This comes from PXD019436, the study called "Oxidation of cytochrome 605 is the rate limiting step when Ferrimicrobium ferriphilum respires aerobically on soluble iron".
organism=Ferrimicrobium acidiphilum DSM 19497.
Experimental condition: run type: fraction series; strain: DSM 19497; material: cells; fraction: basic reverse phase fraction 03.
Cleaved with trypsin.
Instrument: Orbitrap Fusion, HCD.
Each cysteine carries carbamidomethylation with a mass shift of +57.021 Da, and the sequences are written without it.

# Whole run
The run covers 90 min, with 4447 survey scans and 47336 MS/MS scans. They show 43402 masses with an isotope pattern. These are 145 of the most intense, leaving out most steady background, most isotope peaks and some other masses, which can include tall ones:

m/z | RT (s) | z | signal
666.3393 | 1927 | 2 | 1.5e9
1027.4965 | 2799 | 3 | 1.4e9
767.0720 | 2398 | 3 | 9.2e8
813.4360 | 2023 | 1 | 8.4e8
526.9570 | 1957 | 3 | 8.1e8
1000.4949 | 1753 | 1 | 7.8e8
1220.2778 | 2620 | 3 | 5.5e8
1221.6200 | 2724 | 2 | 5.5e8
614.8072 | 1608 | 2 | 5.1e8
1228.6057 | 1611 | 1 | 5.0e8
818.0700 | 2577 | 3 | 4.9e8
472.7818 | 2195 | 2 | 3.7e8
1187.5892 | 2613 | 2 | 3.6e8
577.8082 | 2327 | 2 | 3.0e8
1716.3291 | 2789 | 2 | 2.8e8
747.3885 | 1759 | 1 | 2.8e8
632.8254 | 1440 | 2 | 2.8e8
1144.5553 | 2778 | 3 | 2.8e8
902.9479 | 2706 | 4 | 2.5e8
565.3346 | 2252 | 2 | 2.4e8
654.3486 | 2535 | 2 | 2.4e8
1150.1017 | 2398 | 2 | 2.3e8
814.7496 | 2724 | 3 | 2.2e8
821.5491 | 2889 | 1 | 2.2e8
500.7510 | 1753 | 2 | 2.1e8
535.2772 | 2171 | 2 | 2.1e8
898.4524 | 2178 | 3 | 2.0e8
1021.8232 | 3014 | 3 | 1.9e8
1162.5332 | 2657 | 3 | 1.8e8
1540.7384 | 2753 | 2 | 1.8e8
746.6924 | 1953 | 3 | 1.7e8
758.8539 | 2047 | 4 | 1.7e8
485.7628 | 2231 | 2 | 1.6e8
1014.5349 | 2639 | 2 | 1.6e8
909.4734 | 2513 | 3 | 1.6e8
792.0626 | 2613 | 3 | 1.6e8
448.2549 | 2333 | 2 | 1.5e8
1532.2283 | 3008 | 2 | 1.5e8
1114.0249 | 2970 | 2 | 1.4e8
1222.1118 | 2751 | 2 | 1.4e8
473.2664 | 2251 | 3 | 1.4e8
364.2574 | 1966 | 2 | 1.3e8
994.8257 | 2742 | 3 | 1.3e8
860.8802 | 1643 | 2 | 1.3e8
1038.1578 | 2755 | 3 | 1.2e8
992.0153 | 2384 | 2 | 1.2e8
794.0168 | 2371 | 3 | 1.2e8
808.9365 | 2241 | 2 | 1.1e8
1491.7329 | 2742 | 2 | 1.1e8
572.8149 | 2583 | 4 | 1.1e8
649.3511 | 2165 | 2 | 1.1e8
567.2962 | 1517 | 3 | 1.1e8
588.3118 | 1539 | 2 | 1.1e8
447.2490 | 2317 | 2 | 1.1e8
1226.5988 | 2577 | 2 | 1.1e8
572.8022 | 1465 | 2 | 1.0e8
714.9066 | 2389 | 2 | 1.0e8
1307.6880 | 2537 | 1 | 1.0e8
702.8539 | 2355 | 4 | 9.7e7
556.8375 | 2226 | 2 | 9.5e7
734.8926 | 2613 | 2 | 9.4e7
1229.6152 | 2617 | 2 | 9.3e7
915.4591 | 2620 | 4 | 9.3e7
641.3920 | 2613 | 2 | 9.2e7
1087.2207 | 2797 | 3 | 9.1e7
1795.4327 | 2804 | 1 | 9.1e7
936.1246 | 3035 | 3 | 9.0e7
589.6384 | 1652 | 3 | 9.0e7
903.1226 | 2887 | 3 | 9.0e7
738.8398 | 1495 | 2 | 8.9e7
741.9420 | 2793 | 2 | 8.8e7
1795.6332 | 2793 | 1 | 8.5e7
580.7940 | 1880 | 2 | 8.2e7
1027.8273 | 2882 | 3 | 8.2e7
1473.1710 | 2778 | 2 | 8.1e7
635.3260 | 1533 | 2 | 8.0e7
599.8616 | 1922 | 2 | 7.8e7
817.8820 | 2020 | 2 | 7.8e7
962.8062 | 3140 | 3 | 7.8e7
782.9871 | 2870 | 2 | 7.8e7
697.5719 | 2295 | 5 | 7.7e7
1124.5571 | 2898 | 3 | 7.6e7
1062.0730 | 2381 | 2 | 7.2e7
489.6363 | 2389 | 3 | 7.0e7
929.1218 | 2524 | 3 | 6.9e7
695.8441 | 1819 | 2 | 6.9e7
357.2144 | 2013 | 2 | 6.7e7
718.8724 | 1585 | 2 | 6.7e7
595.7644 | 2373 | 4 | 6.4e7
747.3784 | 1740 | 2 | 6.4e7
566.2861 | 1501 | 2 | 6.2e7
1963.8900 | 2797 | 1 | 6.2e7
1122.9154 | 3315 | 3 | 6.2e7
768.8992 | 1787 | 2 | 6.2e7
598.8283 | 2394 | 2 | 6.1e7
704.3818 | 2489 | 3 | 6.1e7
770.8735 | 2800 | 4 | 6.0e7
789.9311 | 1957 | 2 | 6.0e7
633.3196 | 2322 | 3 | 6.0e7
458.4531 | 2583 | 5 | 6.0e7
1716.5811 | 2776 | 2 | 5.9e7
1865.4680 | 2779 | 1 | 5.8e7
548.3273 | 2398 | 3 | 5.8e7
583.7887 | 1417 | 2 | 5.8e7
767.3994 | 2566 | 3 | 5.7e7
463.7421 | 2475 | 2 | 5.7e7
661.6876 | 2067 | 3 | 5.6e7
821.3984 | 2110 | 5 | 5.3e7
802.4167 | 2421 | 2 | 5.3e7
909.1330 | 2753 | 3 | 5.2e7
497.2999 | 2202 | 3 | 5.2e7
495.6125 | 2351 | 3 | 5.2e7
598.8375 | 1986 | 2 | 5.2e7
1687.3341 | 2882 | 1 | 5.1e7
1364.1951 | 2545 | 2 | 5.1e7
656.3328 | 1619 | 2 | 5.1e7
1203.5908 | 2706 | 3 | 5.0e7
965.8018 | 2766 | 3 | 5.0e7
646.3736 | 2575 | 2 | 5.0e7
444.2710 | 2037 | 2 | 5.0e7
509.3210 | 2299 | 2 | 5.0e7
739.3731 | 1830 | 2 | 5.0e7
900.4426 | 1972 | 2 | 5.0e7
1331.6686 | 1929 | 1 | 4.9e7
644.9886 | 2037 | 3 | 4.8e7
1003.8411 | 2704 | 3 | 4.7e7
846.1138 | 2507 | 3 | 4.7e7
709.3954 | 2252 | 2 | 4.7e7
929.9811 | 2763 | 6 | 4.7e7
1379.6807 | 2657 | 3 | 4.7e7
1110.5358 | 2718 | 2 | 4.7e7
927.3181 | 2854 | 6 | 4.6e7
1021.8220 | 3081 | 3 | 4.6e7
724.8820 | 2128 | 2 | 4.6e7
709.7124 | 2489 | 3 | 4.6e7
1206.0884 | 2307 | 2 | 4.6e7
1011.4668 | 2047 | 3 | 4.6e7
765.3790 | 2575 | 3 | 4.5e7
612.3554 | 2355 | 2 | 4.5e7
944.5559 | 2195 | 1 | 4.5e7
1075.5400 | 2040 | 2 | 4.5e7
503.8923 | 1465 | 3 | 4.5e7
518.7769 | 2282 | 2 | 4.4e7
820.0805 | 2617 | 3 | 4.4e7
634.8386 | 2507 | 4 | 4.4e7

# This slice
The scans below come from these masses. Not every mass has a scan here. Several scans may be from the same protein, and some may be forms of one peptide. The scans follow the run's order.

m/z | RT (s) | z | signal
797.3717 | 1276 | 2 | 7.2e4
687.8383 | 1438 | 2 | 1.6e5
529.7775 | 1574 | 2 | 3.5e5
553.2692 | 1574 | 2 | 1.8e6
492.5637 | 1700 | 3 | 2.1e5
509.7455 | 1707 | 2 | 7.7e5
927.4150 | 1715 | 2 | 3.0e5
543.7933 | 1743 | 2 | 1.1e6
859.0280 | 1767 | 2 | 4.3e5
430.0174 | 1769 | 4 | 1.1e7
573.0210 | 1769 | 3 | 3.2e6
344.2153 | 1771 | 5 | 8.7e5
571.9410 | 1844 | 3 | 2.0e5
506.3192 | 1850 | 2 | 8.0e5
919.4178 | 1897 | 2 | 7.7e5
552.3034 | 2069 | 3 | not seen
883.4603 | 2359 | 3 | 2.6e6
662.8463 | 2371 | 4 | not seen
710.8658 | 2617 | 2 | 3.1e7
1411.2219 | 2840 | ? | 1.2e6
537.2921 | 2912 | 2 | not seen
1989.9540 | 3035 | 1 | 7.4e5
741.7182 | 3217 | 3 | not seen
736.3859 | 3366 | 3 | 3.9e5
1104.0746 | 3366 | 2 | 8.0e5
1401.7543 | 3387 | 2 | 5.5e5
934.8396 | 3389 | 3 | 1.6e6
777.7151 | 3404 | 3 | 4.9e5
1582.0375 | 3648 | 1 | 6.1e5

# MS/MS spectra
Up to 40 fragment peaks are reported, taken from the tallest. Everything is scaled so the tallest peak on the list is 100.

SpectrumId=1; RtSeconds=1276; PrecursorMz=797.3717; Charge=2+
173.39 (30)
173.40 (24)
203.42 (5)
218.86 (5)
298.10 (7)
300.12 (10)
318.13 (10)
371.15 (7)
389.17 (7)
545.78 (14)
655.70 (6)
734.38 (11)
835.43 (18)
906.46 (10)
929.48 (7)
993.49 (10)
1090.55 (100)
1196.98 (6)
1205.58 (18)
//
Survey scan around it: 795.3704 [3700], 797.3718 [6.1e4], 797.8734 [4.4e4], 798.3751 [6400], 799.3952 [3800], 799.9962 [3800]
Labelled peaks:
| m/z | ion |
|---|---|
| 300.12 | b3-H2O |
| 318.13 | b3 |
| 389.17 | b4 |
| 545.78 | y11++ |
| 734.38 | y7 |
| 835.43 | y8 |
| 906.46 | y9 |
| 1090.55 | y11 |
| 1205.58 | y12 |
Putative IDs:
* STEADPSATTSNISGR (prob. 90%)
From: Inner membrane metabolite transport protein YdjE (ydjE, A0A0D8FVL2)

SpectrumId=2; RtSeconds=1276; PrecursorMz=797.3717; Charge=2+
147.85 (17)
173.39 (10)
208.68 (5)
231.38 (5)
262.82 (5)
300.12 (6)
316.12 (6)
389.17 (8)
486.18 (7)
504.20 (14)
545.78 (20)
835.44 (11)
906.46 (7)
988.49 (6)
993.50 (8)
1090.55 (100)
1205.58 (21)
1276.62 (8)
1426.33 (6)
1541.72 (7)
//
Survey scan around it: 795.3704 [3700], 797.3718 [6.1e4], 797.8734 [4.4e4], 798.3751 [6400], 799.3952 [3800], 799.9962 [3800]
The same precursor as scan 1 and at about the same time. The peaks in common include scan 1's b4, y8, y9, y11, y11++ and y12.
Labelled peaks:
| m/z | ion |
|---|---|
| 300.12 | b3-H2O |
| 316.12 | EAD internal |
| 389.17 | b4 |
| 486.18 | b5-H2O |
| 504.20 | b5 |
| 545.78 | y11++ |
| 835.44 | y8 |
| 906.46 | y9 |
| 993.50 | y10 |
| 1090.55 | y11 |
| 1205.58 | y12 |
| 1276.62 | y13 |
Putative IDs:
* STEADPSATTSNISGR (prob. 90%)
From: Inner membrane metabolite transport protein YdjE (ydjE, A0A0D8FVL2)

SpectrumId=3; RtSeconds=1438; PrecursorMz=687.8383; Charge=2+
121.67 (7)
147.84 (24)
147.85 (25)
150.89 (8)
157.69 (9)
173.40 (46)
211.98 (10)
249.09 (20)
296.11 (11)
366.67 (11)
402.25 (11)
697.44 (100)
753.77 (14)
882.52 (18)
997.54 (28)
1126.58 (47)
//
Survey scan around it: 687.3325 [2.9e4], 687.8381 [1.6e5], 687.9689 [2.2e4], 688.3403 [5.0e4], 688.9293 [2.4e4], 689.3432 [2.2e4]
Labelled peaks:
| m/z | ion |
|---|---|
| 249.09 | b2 |
| 402.25 | y4 |
| 697.44 | y7 |
| 882.52 | y9 |
| 997.54 | y10 |
| 1126.58 | y11 |
Putative IDs:
* TM(+15.99)EDGQPVVAGVR (prob. 90%)
From: Isoleucine--tRNA ligase (ileS, A0A0D8FWJ5)

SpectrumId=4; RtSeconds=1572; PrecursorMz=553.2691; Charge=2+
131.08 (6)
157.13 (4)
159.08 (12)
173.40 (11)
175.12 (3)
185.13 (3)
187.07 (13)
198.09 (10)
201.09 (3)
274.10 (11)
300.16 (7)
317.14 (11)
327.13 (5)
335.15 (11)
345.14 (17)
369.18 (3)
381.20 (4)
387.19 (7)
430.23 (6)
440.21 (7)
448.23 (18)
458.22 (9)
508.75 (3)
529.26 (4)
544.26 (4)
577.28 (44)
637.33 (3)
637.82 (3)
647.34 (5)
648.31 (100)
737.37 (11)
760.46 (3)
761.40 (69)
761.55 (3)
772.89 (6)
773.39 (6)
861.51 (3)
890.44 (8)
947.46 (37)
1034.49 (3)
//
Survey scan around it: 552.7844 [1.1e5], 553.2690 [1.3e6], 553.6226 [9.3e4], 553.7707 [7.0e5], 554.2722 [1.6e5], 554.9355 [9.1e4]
Labelled peaks:
| m/z | ion |
|---|---|
| 131.08 | a2 |
| 157.13 | LA-CO internal |
| 159.08 | b2 |
| 175.12 | y1 |
| 185.13 | LA internal |
| 187.07 | GE internal |
| 198.09 | b3-H2O |
| 201.09 | AE internal |
| 274.10 | SGE internal |
| 300.16 | GEL internal |
| 317.14 | a4 |
| 327.13 | b4-H2O |
| 335.15 | y2 |
| 345.14 | b4 |
| 381.20 | y6++ |
| 387.19 | SGEL internal |
| 430.23 | a5 |
| 440.21 | b5-H2O |
| 448.23 | y3 |
| 458.22 | b5 |
| 508.75 | y9-H2O++ |
| 529.26 | b6 |
| 544.26 | precursor-H2O++ |
| 577.28 | y4 |
| 648.31 | y5 |
| 761.40 | y6 |
| 890.44 | y7 |
| 947.46 | y8 |
| 1034.49 | y9 |
Putative IDs:
* ASGELAEICR (prob. 99%)
From: Corrinoid adenosyltransferase (yvqK, A0A0D8FY76)

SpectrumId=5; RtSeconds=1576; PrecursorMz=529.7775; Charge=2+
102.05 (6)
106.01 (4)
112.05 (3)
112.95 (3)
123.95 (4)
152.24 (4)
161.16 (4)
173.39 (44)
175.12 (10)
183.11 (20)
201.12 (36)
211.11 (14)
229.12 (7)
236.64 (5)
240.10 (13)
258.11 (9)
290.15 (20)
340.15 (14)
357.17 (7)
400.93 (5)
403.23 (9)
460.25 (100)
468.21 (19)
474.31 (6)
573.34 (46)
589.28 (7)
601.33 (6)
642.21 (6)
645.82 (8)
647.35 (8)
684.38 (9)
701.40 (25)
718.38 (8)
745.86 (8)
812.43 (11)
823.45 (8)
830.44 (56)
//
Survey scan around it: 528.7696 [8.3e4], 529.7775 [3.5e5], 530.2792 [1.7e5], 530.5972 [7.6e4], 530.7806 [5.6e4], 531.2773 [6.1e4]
Labelled peaks:
| m/z | ion |
|---|---|
| 102.05 | a1 |
| 175.12 | y1 |
| 201.12 | a2 |
| 211.11 | b2-H2O |
| 229.12 | b2 |
| 240.10 | EQ-H2O internal |
| 258.11 | EQ internal |
| 290.15 | y2 |
| 340.15 | b3-H2O |
| 403.23 | y3 |
| 460.25 | y4 |
| 468.21 | b4-H2O |
| 573.34 | y5 |
| 701.40 | y6 |
| 812.43 | y7-H2O |
| 830.44 | y7 |
Putative IDs:
* EVEQLGIDR (prob. 99%)
From: Isoleucine--tRNA ligase (ileS, A0A0D8FWJ5)

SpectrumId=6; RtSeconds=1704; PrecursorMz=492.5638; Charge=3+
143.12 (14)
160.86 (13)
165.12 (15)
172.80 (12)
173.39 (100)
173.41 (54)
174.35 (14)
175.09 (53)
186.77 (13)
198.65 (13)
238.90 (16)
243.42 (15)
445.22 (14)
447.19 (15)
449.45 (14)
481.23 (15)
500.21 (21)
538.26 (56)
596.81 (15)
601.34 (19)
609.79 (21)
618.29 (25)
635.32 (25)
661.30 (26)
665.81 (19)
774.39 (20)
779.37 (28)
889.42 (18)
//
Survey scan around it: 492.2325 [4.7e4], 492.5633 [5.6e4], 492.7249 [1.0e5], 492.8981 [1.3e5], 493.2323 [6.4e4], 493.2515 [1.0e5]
Labelled peaks:
| m/z | ion |
|---|---|
| 445.22 | y7++ |
| 609.79 | y10++ |
| 661.30 | y5 |
| 774.39 | y6 |
| 889.42 | y7 |
Putative IDs:
* GAETDLDLGHYER (prob. 90%)
From: CTP synthase (pyrG, A0A0D8FXI0)

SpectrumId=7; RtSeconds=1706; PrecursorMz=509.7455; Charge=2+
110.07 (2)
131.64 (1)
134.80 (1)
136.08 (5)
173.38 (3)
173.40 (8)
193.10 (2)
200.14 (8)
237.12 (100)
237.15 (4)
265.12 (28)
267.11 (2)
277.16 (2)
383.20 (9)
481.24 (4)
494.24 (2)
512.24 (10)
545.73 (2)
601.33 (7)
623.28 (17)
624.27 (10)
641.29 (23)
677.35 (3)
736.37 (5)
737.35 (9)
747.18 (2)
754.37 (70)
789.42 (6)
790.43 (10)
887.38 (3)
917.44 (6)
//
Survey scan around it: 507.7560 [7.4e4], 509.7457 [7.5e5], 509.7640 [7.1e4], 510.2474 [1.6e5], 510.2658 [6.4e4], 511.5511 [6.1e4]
Labelled peaks:
| m/z | ion |
|---|---|
| 110.07 | imm. H |
| 136.08 | imm. Y |
| 237.12 | a2 |
| 265.12 | b2 |
| 267.11 | EH internal |
| 277.16 | YL internal |
| 383.20 | y3 |
| 494.24 | y4-H2O |
| 512.24 | y4 |
| 623.28 | y5-H2O |
| 641.29 | y5 |
| 736.37 | y6-H2O |
| 737.35 | y6-NH3 |
| 754.37 | y6 |
| 887.38 | b7 |
| 917.44 | y7 |
Putative IDs:
* TYLEEHNL (prob. 99%)
From: Isoleucine--tRNA ligase (ileS, A0A0D8FWJ5)

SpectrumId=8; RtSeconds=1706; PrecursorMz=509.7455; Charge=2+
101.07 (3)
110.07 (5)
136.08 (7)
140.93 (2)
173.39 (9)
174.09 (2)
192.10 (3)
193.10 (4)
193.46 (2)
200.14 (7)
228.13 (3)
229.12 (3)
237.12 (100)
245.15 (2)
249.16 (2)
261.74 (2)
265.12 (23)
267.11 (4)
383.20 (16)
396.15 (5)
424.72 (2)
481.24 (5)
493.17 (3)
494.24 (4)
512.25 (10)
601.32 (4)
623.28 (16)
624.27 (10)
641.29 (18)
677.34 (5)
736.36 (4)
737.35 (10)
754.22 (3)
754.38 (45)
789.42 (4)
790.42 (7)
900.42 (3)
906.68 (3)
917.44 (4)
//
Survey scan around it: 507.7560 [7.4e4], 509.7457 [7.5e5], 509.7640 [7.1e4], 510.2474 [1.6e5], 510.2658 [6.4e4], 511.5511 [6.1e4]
The same precursor as scan 7 and at about the same time. The peaks in common include scan 7's b2, y3, y4, y5, y6 and y7.
Labelled peaks:
| m/z | ion |
|---|---|
| 110.07 | imm. H |
| 136.08 | imm. Y |
| 228.13 | y2-H2O |
| 229.12 | y2-NH3 |
| 237.12 | a2 |
| 265.12 | b2 |
| 267.11 | EH internal |
| 383.20 | y3 |
| 396.15 | EEH internal |
| 494.24 | y4-H2O |
| 512.25 | y4 |
| 623.28 | y5-H2O |
| 624.27 | y5-NH3 |
| 641.29 | y5 |
| 736.36 | y6-H2O |
| 737.35 | y6-NH3 |
| 754.38 | y6 |
| 917.44 | y7 |
Putative IDs:
* TYLEEHNL (prob. 99%)
From: Isoleucine--tRNA ligase (ileS, A0A0D8FWJ5)

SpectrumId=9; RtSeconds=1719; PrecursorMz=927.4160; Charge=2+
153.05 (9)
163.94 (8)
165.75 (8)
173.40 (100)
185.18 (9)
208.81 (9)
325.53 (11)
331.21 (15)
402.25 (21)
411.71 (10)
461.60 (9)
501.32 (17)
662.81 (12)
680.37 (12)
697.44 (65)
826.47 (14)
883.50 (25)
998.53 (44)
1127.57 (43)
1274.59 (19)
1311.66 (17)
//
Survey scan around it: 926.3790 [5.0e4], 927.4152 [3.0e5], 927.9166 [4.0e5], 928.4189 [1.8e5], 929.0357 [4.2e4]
Labelled peaks:
| m/z | ion |
|---|---|
| 331.21 | y3 |
| 402.25 | y4 |
| 501.32 | y5 |
| 697.44 | y7 |
| 883.50 | y9 |
| 998.53 | y10 |
| 1127.57 | y11 |
| 1311.66 | y13-CH4SO |
Putative IDs:
* EGEYTM(+15.99)EDGQ(+0.98)PVVAGVR (prob. 98%)
From: Isoleucine--tRNA ligase (ileS, A0A0D8FWJ5)

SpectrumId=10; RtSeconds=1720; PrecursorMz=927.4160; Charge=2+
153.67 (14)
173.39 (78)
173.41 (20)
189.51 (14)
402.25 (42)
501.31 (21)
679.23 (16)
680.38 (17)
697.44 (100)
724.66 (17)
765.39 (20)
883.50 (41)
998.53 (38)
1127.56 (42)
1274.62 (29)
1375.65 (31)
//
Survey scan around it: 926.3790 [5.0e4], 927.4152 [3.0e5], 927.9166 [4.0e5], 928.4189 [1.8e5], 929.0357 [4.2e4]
Same precursor as scan 9 and at about the same time. Shared peaks include that scan's y4, y5, y7, y9, y10 and y11.
Labelled peaks:
| m/z | ion |
|---|---|
| 402.25 | y4 |
| 501.31 | y5 |
| 697.44 | y7 |
| 883.50 | y9 |
| 998.53 | y10 |
| 1127.56 | y11 |
| 1274.62 | y12 |
| 1375.65 | y13 |
Putative IDs:
* EGEYTM(+15.99)EDGQ(+0.98)PVVAGVR (prob. 95%)
From: Isoleucine--tRNA ligase (ileS, A0A0D8FWJ5)

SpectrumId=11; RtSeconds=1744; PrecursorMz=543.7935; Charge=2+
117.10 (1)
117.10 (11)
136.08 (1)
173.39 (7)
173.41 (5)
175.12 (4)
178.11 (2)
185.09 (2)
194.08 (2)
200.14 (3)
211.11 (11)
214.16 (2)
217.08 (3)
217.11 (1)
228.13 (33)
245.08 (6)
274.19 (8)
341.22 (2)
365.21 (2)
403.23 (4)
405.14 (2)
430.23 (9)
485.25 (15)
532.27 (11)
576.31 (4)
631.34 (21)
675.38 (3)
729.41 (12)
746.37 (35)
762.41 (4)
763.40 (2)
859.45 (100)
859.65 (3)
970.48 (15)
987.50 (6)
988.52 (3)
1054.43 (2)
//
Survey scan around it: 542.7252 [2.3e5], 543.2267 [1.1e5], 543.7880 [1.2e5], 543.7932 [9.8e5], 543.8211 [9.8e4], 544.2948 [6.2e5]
Labelled peaks:
| m/z | ion |
|---|---|
| 175.12 | y1 |
| 200.14 | a2 |
| 211.11 | b2-NH3 |
| 228.13 | b2 |
| 274.19 | y2 |
| 341.22 | b3 |
| 403.23 | y3 |
| 430.23 | y7++ |
| 485.25 | y8-H2O++ |
| 532.27 | y4 |
| 631.34 | y5 |
| 746.37 | y6 |
| 859.45 | y7 |
| 970.48 | y8-NH3 |
| 987.50 | y8 |
Putative IDs:
* VQLN(+0.98)VEEVR (prob. 99%)
From: Small ribosomal subunit protein uS3 (rpsC, A0A0D8FWT4)

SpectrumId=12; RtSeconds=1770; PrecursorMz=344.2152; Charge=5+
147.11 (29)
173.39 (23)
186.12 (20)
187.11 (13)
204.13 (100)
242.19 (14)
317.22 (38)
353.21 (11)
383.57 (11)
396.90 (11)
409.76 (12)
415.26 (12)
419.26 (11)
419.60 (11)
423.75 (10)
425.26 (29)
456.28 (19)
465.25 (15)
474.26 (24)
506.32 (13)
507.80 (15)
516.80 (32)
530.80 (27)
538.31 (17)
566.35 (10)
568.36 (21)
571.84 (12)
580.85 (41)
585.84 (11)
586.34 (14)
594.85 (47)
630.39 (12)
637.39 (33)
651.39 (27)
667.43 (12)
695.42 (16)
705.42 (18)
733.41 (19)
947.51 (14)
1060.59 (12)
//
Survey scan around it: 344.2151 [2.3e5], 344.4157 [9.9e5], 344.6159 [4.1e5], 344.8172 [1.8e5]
Labelled peaks:
| m/z | ion |
|---|---|
| 147.11 | y1 |
| 186.12 | y2-H2O |
| 187.11 | y2-NH3 |
| 204.13 | y2 |
| 242.19 | b2 |
| 317.22 | y3 |
| 383.57 | y11+++ |
| 396.90 | b11+++ |
| 456.28 | b4 |
| 506.32 | y10++ |
| 585.84 | b11-H2O++ |
| 586.34 | b11-NH3++ |
| 594.85 | b11++ |
| 651.39 | b12++ |
Putative IDs:
* LKVDIHTARPGIVIGK (prob. 99%)
From: Small ribosomal subunit protein uS3 (rpsC, A0A0D8FWT4)

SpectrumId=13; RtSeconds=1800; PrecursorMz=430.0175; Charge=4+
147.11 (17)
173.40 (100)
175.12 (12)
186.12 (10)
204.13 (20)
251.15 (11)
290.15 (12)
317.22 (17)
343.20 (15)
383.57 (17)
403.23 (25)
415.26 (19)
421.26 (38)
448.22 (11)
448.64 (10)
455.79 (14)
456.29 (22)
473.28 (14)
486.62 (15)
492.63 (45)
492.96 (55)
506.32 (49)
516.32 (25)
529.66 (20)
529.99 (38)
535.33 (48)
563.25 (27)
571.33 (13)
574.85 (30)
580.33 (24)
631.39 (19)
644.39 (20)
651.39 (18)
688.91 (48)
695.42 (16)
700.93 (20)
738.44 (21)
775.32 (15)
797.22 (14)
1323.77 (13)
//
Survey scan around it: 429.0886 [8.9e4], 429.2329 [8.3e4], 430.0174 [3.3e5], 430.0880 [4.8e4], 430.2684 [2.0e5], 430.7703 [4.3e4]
Same neutral mass as scan 12, in a different charge state and at about the same time. Recurring here: scan 12's b4, b12++, y1, y2, y3, y10++ and y11+++.
Labelled peaks:
| m/z | ion |
|---|---|
| 147.11 | y1 |
| 186.12 | y2-H2O |
| 204.13 | y2 |
| 251.15 | IH internal |
| 317.22 | y3 |
| 343.20 | KVD internal |
| 383.57 | y11+++ |
| 421.26 | y12+++ |
| 455.79 | y9++ |
| 456.29 | b4 |
| 492.63 | y14+++ |
| 492.96 | y14+++ M+1 |
| 506.32 | y10++ |
| 535.33 | y15+++ |
| 574.85 | y11++ |
| 631.39 | y12++ |
| 651.39 | b12++ |
| 688.91 | y13++ |
| 700.93 | b13++ |
| 738.44 | y14++ |
Putative IDs:
* LKVDIHTARPGIVIGK (prob. 99%)
From: Small ribosomal subunit protein uS3 (rpsC, A0A0D8FWT4)

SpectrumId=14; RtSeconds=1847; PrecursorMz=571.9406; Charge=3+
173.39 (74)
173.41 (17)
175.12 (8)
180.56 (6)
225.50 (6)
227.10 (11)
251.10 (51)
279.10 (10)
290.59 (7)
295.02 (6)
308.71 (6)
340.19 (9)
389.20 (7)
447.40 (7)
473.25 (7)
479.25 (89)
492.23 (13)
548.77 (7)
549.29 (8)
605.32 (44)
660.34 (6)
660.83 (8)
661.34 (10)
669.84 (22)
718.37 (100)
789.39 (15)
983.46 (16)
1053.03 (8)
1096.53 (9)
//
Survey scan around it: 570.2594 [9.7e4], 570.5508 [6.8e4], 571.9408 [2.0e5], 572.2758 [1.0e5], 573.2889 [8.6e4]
Labelled peaks:
| m/z | ion |
|---|---|
| 175.12 | y1 |
| 227.10 | PE internal |
| 251.10 | a2 |
| 279.10 | b2 |
| 340.19 | PEL internal |
| 479.25 | y12+++ |
| 492.23 | y8++ |
| 548.77 | y9++ |
| 605.32 | y10++ |
| 660.34 | y5 |
| 660.83 | y11-H2O++ |
| 669.84 | y11++ |
| 718.37 | y12++ |
| 789.39 | y6 |
| 983.46 | y8 |
| 1096.53 | y9 |
Putative IDs:
* DYPELLGHEQEVER (prob. 99%)
From: Glycolate oxidase iron-sulfur subunit (glpC4, A0A0D8FRY6)

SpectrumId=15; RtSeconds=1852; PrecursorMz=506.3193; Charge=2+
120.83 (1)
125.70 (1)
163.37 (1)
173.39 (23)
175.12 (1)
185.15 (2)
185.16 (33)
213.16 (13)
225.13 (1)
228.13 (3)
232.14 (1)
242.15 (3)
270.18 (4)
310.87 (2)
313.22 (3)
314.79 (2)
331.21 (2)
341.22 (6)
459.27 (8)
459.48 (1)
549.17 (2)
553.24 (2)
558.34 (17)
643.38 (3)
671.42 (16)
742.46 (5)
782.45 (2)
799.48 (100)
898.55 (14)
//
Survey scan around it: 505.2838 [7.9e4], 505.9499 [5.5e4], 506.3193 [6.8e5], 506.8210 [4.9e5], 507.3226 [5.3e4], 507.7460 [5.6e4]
Labelled peaks:
| m/z | ion |
|---|---|
| 175.12 | y1 |
| 185.16 | a2 |
| 213.16 | b2 |
| 228.13 | VQ internal |
| 232.14 | y2 |
| 242.15 | GAL internal |
| 270.18 | b3 |
| 313.22 | a4 |
| 331.21 | y3 |
| 341.22 | b4 |
| 459.27 | y4 |
| 558.34 | y5 |
| 671.42 | y6 |
| 742.46 | y7 |
| 782.45 | y8-NH3 |
| 799.48 | y8 |
| 898.55 | y9 |
Putative IDs:
* IVGALVQVGR (prob. 99%)
From: tRNA pseudouridine synthase A (truA, A0A0D8FX01)

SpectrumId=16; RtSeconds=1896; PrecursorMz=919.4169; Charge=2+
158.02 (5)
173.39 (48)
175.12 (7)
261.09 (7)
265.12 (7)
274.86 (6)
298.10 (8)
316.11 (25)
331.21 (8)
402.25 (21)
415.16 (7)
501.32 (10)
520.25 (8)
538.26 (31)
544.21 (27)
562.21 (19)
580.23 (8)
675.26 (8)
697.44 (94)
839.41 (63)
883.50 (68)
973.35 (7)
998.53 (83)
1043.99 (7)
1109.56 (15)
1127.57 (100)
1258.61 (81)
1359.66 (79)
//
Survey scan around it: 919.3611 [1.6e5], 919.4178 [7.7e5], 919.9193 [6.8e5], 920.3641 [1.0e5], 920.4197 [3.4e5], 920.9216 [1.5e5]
Relative to scan 9, this peptide measures about 16.00 Da lighter. Recurring here: scan 9's y3, y4, y5, y7, y9, y10 and y11.
Labelled peaks:
| m/z | ion |
|---|---|
| 175.12 | y1 |
| 261.09 | ME internal |
| 265.12 | YT internal |
| 298.10 | b3-H2O |
| 316.11 | b3 |
| 331.21 | y3 |
| 402.25 | y4 |
| 501.32 | y5 |
| 562.21 | b5-H2O |
| 580.23 | b5 |
| 697.44 | y7 |
| 883.50 | y9 |
| 998.53 | y10 |
| 1109.56 | y11-H2O |
| 1127.57 | y11 |
| 1258.61 | y12 |
| 1359.66 | y13 |
Putative IDs:
* EGEYTMEDGQ(+0.98)PVVAGVR (prob. 98%)
From: Isoleucine--tRNA ligase (ileS, A0A0D8FWJ5)

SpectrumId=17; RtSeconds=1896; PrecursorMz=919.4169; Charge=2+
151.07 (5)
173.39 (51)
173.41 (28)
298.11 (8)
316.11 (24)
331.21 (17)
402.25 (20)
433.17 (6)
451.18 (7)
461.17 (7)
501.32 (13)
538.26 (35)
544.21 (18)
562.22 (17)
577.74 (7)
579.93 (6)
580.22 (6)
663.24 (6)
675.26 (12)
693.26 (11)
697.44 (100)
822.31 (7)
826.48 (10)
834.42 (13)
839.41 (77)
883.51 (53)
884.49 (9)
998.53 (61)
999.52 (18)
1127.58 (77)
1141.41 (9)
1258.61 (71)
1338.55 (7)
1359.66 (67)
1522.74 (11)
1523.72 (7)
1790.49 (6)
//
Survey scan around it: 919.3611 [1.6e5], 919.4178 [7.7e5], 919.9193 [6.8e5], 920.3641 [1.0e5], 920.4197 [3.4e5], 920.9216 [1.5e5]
Same precursor as scan 16 and at about the same time. Shared peaks include that scan's y4, y5, y7, y9, y10, y11, y12 and y13.
Labelled peaks:
| m/z | ion |
|---|---|
| 298.11 | b3-H2O |
| 316.11 | b3 |
| 331.21 | y3 |
| 402.25 | y4 |
| 451.18 | GEYT internal |
| 461.17 | b4-H2O |
| 501.32 | y5 |
| 562.22 | b5-H2O |
| 580.22 | b5 |
| 693.26 | b6-H2O |
| 697.44 | y7 |
| 822.31 | b7-H2O |
| 826.48 | y8 |
| 883.51 | y9 |
| 998.53 | y10 |
| 1127.58 | y11 |
| 1141.41 | b10 |
| 1258.61 | y12 |
| 1359.66 | y13 |
| 1522.74 | y14 |
Putative IDs:
* EGEYTMEDGQ(+0.98)PVVAGVR (prob. 99%)
From: Isoleucine--tRNA ligase (ileS, A0A0D8FWJ5)

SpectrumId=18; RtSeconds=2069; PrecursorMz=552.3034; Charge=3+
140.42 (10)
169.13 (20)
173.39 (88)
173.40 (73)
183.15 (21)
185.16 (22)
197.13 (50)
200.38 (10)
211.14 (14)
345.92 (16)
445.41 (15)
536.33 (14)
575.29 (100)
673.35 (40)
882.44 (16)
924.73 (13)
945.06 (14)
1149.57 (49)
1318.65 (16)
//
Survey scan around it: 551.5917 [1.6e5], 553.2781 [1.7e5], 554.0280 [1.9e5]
Labelled peaks:
| m/z | ion |
|---|---|
| 169.13 | a2 |
| 183.15 | PI-CO internal |
| 197.13 | b2 |
| 211.14 | PI internal |
| 575.29 | y11++ |
| 673.35 | y13++ |
| 1149.57 | y11 |
Putative IDs:
* VPIPVPVAYHSFGGSK (prob. 60%)
* another sequence or form (prob. 40%)
From: methylmalonate-semialdehyde dehydrogenase (CoA acylating) (bauC, A0A0D8FXH6), if the peptide is right

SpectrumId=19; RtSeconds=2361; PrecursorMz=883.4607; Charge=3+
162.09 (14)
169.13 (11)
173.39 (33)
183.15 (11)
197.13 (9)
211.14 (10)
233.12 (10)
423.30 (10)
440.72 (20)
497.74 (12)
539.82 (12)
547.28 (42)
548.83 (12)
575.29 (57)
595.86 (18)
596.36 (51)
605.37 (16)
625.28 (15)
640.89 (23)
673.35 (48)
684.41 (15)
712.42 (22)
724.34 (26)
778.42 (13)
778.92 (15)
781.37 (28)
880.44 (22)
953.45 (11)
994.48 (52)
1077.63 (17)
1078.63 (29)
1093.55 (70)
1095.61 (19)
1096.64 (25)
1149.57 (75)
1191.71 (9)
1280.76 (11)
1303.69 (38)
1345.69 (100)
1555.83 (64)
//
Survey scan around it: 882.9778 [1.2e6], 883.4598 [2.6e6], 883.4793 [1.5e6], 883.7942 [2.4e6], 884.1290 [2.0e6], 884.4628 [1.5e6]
Labelled peaks:
| m/z | ion |
|---|---|
| 169.13 | VP-CO internal |
| 183.15 | PI-CO internal |
| 197.13 | VP internal |
| 211.14 | PI internal |
| 440.72 | b9++ |
| 497.74 | b10++ |
| 547.28 | b11++ |
| 575.29 | y11++ |
| 625.28 | b6 |
| 673.35 | y13++ |
| 724.34 | b7 |
| 778.42 | y15++ |
| 778.92 | y15++ M+1 |
| 781.37 | b8 |
| 880.44 | b9 |
| 953.45 | y9 |
| 994.48 | b10 |
| 1093.55 | b11 |
| 1149.57 | y11 |
| 1303.69 | b13 |
| 1345.69 | y13 |
| 1555.83 | y15 |
Putative IDs:
* HIDAGMVGVNVPIPVPVAYHSFGGSK (prob. 90%)
From: methylmalonate-semialdehyde dehydrogenase (CoA acylating) (bauC, A0A0D8FXH6)

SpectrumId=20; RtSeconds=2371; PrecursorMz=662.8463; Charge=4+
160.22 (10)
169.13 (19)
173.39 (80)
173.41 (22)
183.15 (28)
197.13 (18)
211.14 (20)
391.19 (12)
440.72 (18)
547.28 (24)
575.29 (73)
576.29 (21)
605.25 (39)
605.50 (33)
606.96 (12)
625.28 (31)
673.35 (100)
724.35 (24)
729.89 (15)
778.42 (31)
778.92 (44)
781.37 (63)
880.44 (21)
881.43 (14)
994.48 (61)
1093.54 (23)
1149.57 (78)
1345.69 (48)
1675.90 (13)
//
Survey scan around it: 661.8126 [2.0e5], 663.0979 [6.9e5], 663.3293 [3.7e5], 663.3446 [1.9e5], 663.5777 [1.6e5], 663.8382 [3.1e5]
The same neutral mass as scan 19, at another charge and at about the same time. The peaks in common include that scan's b10, b11, b11++, y11, y11++, y13, y13++ and y15++.
Labelled peaks:
| m/z | ion |
|---|---|
| 169.13 | VP-CO internal |
| 183.15 | PI-CO internal |
| 197.13 | VP internal |
| 211.14 | PI internal |
| 391.19 | b8++ |
| 440.72 | b9++ |
| 547.28 | b11++ |
| 575.29 | y11++ |
| 625.28 | b6 |
| 673.35 | y13++ |
| 724.35 | b7 |
| 729.89 | y14++ |
| 778.42 | y15++ |
| 778.92 | y15++ M+1 |
| 781.37 | b8 |
| 880.44 | b9 |
| 994.48 | b10 |
| 1093.54 | b11 |
| 1149.57 | y11 |
| 1345.69 | y13 |
Putative IDs:
* HIDAGMVGVNVPIPVPVAYHSFGGSK (prob. 90%)
From: methylmalonate-semialdehyde dehydrogenase (CoA acylating) (bauC, A0A0D8FXH6)

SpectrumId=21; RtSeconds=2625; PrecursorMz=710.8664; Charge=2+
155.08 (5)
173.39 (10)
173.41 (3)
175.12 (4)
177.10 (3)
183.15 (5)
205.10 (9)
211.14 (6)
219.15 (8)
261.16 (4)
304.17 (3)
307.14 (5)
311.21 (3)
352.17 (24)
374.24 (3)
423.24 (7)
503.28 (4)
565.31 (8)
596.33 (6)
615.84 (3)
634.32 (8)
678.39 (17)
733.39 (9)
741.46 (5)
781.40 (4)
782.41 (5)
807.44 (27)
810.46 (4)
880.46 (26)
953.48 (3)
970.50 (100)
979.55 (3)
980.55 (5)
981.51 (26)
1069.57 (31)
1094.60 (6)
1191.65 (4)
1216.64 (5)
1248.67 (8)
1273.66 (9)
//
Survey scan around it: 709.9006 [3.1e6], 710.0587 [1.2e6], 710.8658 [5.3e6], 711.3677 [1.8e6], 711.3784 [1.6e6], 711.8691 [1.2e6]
Labelled peaks:
| m/z | ion |
|---|---|
| 175.12 | y1 |
| 177.10 | a2 |
| 205.10 | b2 |
| 304.17 | GFV internal |
| 352.17 | b3 |
| 565.31 | y4 |
| 678.39 | y5 |
| 807.44 | y6 |
| 953.48 | y7-NH3 |
| 970.50 | y7 |
| 1069.57 | y8 |
| 1216.64 | y9 |
| 1273.66 | y10 |
Putative IDs:
* FGFVYEINYLR (prob. 99%)
From: NADH-quinone oxidoreductase subunit I (nqo9, A0A0D8FXH4)

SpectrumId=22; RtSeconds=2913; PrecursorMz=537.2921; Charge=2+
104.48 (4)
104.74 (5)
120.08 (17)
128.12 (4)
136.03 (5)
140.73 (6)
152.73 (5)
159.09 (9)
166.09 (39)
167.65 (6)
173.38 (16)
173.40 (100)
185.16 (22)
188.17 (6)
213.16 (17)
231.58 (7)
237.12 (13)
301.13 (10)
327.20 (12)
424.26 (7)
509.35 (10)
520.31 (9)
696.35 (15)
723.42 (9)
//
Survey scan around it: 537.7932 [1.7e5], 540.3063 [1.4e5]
Labelled peaks:
| m/z | ion |
|---|---|
| 120.08 | imm. F |
| 159.09 | imm. W |
| 166.09 | y1 |
| 185.16 | a2 |
| 213.16 | b2 |
| 237.12 | y2 |
| 301.13 | WN internal |
| 327.20 | b3 |
| 424.26 | b4 |
| 520.31 | b5-NH3 |
| 723.42 | b6 |
Putative IDs:
* VINPIWNAF (prob. 99%)
From: Isoleucine--tRNA ligase (ileS, A0A0D8FWJ5)

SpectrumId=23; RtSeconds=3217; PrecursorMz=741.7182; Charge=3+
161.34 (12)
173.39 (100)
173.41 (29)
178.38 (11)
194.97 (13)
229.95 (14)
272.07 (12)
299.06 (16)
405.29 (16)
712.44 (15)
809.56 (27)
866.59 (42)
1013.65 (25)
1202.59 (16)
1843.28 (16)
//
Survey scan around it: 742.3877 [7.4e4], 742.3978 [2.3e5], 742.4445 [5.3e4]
Labelled peaks:
| m/z | ion |
|---|---|
| 405.29 | y7++ |
| 809.56 | y7 |
| 866.59 | y8 |
| 1013.65 | y9 |
Putative IDs:
* VDM(+15.99)DAYQEEIFGPVLLVLR (prob. 60%)
* another sequence or form (prob. 40%)
From: methylmalonate-semialdehyde dehydrogenase (CoA acylating) (bauC, A0A0D8FXH6), if the peptide is right

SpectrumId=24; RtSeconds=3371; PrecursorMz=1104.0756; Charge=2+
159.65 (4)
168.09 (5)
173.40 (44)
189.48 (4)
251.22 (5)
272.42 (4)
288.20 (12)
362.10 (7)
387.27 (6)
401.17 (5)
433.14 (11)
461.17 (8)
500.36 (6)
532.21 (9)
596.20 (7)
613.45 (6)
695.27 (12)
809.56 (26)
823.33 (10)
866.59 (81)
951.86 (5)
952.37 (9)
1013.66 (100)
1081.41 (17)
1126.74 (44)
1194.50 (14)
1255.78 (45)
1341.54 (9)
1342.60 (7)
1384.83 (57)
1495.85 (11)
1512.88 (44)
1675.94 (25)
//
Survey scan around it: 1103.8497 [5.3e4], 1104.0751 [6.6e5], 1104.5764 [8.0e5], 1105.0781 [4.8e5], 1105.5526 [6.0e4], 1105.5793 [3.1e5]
Labelled peaks:
| m/z | ion |
|---|---|
| 288.20 | y2 |
| 362.10 | DMD internal |
| 387.27 | y3 |
| 433.14 | DMDA internal |
| 461.17 | b4 |
| 500.36 | y4 |
| 532.21 | b5 |
| 613.45 | y5 |
| 695.27 | b6 |
| 809.56 | y7 |
| 823.33 | b7 |
| 866.59 | y8 |
| 952.37 | b8 |
| 1013.66 | y9 |
| 1081.41 | b9 |
| 1126.74 | y10 |
| 1194.50 | b10 |
| 1255.78 | y11 |
| 1384.83 | y12 |
| 1495.85 | y13-NH3 |
| 1512.88 | y13 |
| 1675.94 | y14 |
Putative IDs:
* VDMDAYQEEIFGPVLLVLR (prob. 99%)
From: methylmalonate-semialdehyde dehydrogenase (CoA acylating) (bauC, A0A0D8FXH6)

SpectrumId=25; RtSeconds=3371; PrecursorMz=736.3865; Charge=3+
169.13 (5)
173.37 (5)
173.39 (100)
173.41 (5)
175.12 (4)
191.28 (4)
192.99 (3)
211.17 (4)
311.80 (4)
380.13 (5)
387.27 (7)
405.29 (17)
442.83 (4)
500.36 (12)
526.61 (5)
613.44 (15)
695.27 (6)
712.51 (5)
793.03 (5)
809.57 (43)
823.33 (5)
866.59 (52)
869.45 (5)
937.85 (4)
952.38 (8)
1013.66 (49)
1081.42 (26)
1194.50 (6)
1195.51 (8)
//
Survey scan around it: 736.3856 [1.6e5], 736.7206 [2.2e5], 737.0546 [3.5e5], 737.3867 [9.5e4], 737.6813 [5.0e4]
Same neutral mass as scan 24, in a different charge state and at about the same time. Recurring here: that scan's b9, b10, y3, y4, y5, y7, y8 and y9.
Labelled peaks:
| m/z | ion |
|---|---|
| 175.12 | y1 |
| 387.27 | y3 |
| 405.29 | y7++ |
| 500.36 | y4 |
| 613.44 | y5 |
| 695.27 | b6 |
| 712.51 | y6 |
| 809.57 | y7 |
| 823.33 | b7 |
| 866.59 | y8 |
| 952.38 | b8 |
| 1013.66 | y9 |
| 1081.42 | b9 |
| 1194.50 | b10 |
| 1195.51 | b10 M+1 |
Putative IDs:
* VDMDAYQEEIFGPVLLVLR (prob. 99%)
From: methylmalonate-semialdehyde dehydrogenase (CoA acylating) (bauC, A0A0D8FXH6)

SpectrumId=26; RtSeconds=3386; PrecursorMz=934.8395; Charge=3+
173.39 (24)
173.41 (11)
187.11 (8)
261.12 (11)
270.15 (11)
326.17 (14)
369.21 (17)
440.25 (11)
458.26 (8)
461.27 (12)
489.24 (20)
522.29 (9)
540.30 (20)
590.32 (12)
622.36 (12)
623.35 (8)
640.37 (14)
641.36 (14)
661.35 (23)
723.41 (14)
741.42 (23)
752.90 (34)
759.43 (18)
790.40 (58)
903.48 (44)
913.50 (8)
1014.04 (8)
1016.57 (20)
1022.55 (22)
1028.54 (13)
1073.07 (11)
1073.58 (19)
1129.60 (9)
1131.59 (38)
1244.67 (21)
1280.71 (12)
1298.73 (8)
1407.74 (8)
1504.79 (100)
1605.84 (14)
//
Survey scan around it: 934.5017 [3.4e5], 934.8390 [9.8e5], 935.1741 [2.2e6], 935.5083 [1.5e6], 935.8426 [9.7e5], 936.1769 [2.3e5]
Labelled peaks:
| m/z | ion |
|---|---|
| 187.11 | b2 |
| 261.12 | PY internal |
| 270.15 | b3-H2O |
| 326.17 | PLD internal |
| 369.21 | b4-H2O |
| 440.25 | b5-H2O |
| 458.26 | b5 |
| 461.27 | y4 |
| 489.24 | PYLD internal |
| 540.30 | PLDLT internal |
| 590.32 | y5 |
| 640.37 | b7-H2O |
| 661.35 | y6 |
| 741.42 | b8-H2O |
| 752.90 | y13++ |
| 759.43 | b8 |
| 790.40 | y7 |
| 903.48 | y8 |
| 1014.04 | y18-NH3++ |
| 1016.57 | y9 |
| 1022.55 | y18++ |
| 1073.07 | y19++ |
| 1073.58 | y19++ M+1 |
| 1129.60 | y20++ |
| 1131.59 | y10 |
| 1244.67 | y11 |
| 1280.71 | b13-H2O |
| 1298.73 | b13 |
| 1407.74 | y12 |
| 1504.79 | y13 |
| 1605.84 | y14 |
Putative IDs:
* SVTVASLTPLDLTPYLDLIEAETNVK (prob. 99%)
From: Isoleucine--tRNA ligase (ileS, A0A0D8FWJ5)

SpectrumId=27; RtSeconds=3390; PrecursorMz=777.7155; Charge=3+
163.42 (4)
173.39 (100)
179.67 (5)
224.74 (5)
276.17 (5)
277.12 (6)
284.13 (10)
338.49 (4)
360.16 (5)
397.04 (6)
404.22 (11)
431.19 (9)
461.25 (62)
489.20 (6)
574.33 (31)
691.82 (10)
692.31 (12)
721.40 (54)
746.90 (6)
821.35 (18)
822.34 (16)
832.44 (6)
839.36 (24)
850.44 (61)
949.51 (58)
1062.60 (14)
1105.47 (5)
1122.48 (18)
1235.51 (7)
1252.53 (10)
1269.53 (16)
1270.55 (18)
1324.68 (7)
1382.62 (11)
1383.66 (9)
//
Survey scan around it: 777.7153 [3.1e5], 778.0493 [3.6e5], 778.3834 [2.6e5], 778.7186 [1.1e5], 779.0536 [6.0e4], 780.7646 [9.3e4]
Labelled peaks:
| m/z | ion |
|---|---|
| 276.17 | y2 |
| 277.12 | FE internal |
| 360.16 | b3-H2O |
| 404.22 | y3 |
| 431.19 | FPAD internal |
| 461.25 | y4 |
| 489.20 | b4-H2O |
| 574.33 | y5 |
| 721.40 | y6 |
| 746.90 | y13++ |
| 821.35 | b7-H2O |
| 822.34 | b7-NH3 |
| 832.44 | y7-H2O |
| 839.36 | b7 |
| 850.44 | y7 |
| 949.51 | y8 |
| 1062.60 | y9 |
| 1122.48 | b10 |
| 1252.53 | b11-NH3 |
| 1269.53 | b11 |
| 1324.68 | y11 |
| 1382.62 | b12 |
Putative IDs:
* ETFEANFPADFIVEFIGQTR (prob. 99%)
From: Isoleucine--tRNA ligase (ileS, A0A0D8FWJ5)

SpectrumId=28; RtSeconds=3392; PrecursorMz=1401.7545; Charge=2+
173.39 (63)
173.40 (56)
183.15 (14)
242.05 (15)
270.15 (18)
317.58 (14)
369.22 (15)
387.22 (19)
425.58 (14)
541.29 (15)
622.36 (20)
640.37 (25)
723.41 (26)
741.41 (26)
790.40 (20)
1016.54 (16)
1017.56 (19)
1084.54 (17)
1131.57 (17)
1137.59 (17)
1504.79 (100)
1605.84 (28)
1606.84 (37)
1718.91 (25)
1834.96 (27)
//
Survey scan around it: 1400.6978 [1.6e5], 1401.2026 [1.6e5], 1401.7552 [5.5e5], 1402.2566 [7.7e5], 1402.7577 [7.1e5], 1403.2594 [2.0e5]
Same neutral mass as scan 26, in a different charge state and at about the same time. Recurring here: that scan's y7, y9, y10, y13 and y14.
Labelled peaks:
| m/z | ion |
|---|---|
| 270.15 | b3-H2O |
| 369.22 | b4-H2O |
| 387.22 | b4 |
| 640.37 | b7-H2O |
| 741.41 | b8-H2O |
| 790.40 | y7 |
| 1016.54 | y9 |
| 1017.56 | y9 M+1 |
| 1131.57 | y10 |
| 1504.79 | y13 |
| 1605.84 | y14 |
| 1606.84 | y14 M+1 |
| 1718.91 | y15 |
Putative IDs:
* SVTVASLTPLDLTPYLDLIEAETNVK (prob. 90%)
From: Isoleucine--tRNA ligase (ileS, A0A0D8FWJ5)

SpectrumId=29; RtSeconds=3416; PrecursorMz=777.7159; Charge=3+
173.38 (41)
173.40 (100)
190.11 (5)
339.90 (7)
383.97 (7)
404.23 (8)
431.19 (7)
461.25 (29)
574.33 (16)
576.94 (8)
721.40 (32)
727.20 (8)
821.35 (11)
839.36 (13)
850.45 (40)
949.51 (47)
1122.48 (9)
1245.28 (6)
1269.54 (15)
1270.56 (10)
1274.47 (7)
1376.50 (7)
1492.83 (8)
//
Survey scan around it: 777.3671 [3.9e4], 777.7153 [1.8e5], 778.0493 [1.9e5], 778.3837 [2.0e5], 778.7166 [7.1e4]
Same precursor as scan 27 and at about the same time. Shared peaks include that scan's b10, b11, y3, y4, y5, y6, y7 and y8.
Labelled peaks:
| m/z | ion |
|---|---|
| 404.23 | y3 |
| 431.19 | FPAD internal |
| 461.25 | y4 |
| 574.33 | y5 |
| 721.40 | y6 |
| 821.35 | b7-H2O |
| 839.36 | b7 |
| 850.45 | y7 |
| 949.51 | y8 |
| 1122.48 | b10 |
| 1269.54 | b11 |
Putative IDs:
* ETFEANFPADFIVEFIGQTR (prob. 90%)
From: Isoleucine--tRNA ligase (ileS, A0A0D8FWJ5)

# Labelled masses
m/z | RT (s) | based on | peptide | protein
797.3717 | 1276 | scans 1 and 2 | STEADPSATTSNISGR | ydjE
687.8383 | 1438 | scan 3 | TM(+15.99)EDGQPVVAGVR | ileS
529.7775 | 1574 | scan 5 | EVEQLGIDR | ileS
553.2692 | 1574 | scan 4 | ASGELAEICR | yvqK
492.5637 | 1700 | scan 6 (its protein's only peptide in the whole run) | GAETDLDLGHYER | pyrG (rests on one peptide)
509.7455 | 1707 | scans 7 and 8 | TYLEEHNL | ileS
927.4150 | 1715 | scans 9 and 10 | EGEYTM(+15.99)EDGQ(+0.98)PVVAGVR | ileS
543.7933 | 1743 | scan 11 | VQLN(+0.98)VEEVR | rpsC
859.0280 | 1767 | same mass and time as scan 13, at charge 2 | LKVDIHTARPGIVIGK | rpsC
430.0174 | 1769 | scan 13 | LKVDIHTARPGIVIGK | rpsC
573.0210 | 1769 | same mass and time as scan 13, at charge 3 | LKVDIHTARPGIVIGK | rpsC
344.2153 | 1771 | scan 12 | LKVDIHTARPGIVIGK | rpsC
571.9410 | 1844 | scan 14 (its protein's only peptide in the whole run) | DYPELLGHEQEVER | glpC4 (rests on one peptide)
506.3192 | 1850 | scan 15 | IVGALVQVGR | truA
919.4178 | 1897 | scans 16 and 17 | EGEYTMEDGQ(+0.98)PVVAGVR | ileS
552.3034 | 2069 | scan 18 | VPIPVPVAYHSFGGSK (uncertain) | bauC, if the peptide is right
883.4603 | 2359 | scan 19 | HIDAGMVGVNVPIPVPVAYHSFGGSK | bauC
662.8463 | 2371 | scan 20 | HIDAGMVGVNVPIPVPVAYHSFGGSK | bauC
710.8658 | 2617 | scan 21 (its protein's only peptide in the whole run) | FGFVYEINYLR | nqo9 (rests on one peptide)
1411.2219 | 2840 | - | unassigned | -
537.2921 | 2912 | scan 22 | VINPIWNAF | ileS
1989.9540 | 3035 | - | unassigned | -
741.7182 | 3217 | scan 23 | VDM(+15.99)DAYQEEIFGPVLLVLR (uncertain) | bauC, if the peptide is right
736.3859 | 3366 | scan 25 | VDMDAYQEEIFGPVLLVLR | bauC
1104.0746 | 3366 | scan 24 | VDMDAYQEEIFGPVLLVLR | bauC
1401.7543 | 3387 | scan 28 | SVTVASLTPLDLTPYLDLIEAETNVK | ileS
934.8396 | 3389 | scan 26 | SVTVASLTPLDLTPYLDLIEAETNVK | ileS
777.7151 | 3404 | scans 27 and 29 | ETFEANFPADFIVEFIGQTR | ileS
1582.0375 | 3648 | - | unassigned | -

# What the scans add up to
- Scans 3, 5, 7, 8, 9, 10, 16, 17, 22, 26, 27, 28 and 29: 7 peptides of Isoleucine--tRNA ligase (ileS, A0A0D8FWJ5). These scans cover residues 117-125, 397-404, 569-588, 675-683, 859-884 and 924-940 of its 1070 residues.
- Scans 11, 12 and 13: 2 peptides of Small ribosomal subunit protein uS3 (rpsC, A0A0D8FWT4). These scans cover residues 63-78 and 99-107 of its 294 residues.
- Scans 19, 20, 24 and 25: 2 peptides of methylmalonate-semialdehyde dehydrogenase (CoA acylating) (bauC, A0A0D8FXH6). These scans cover residues 374-392 and 428-453 of its 497 residues. Scans 18 and 23 may belong here too.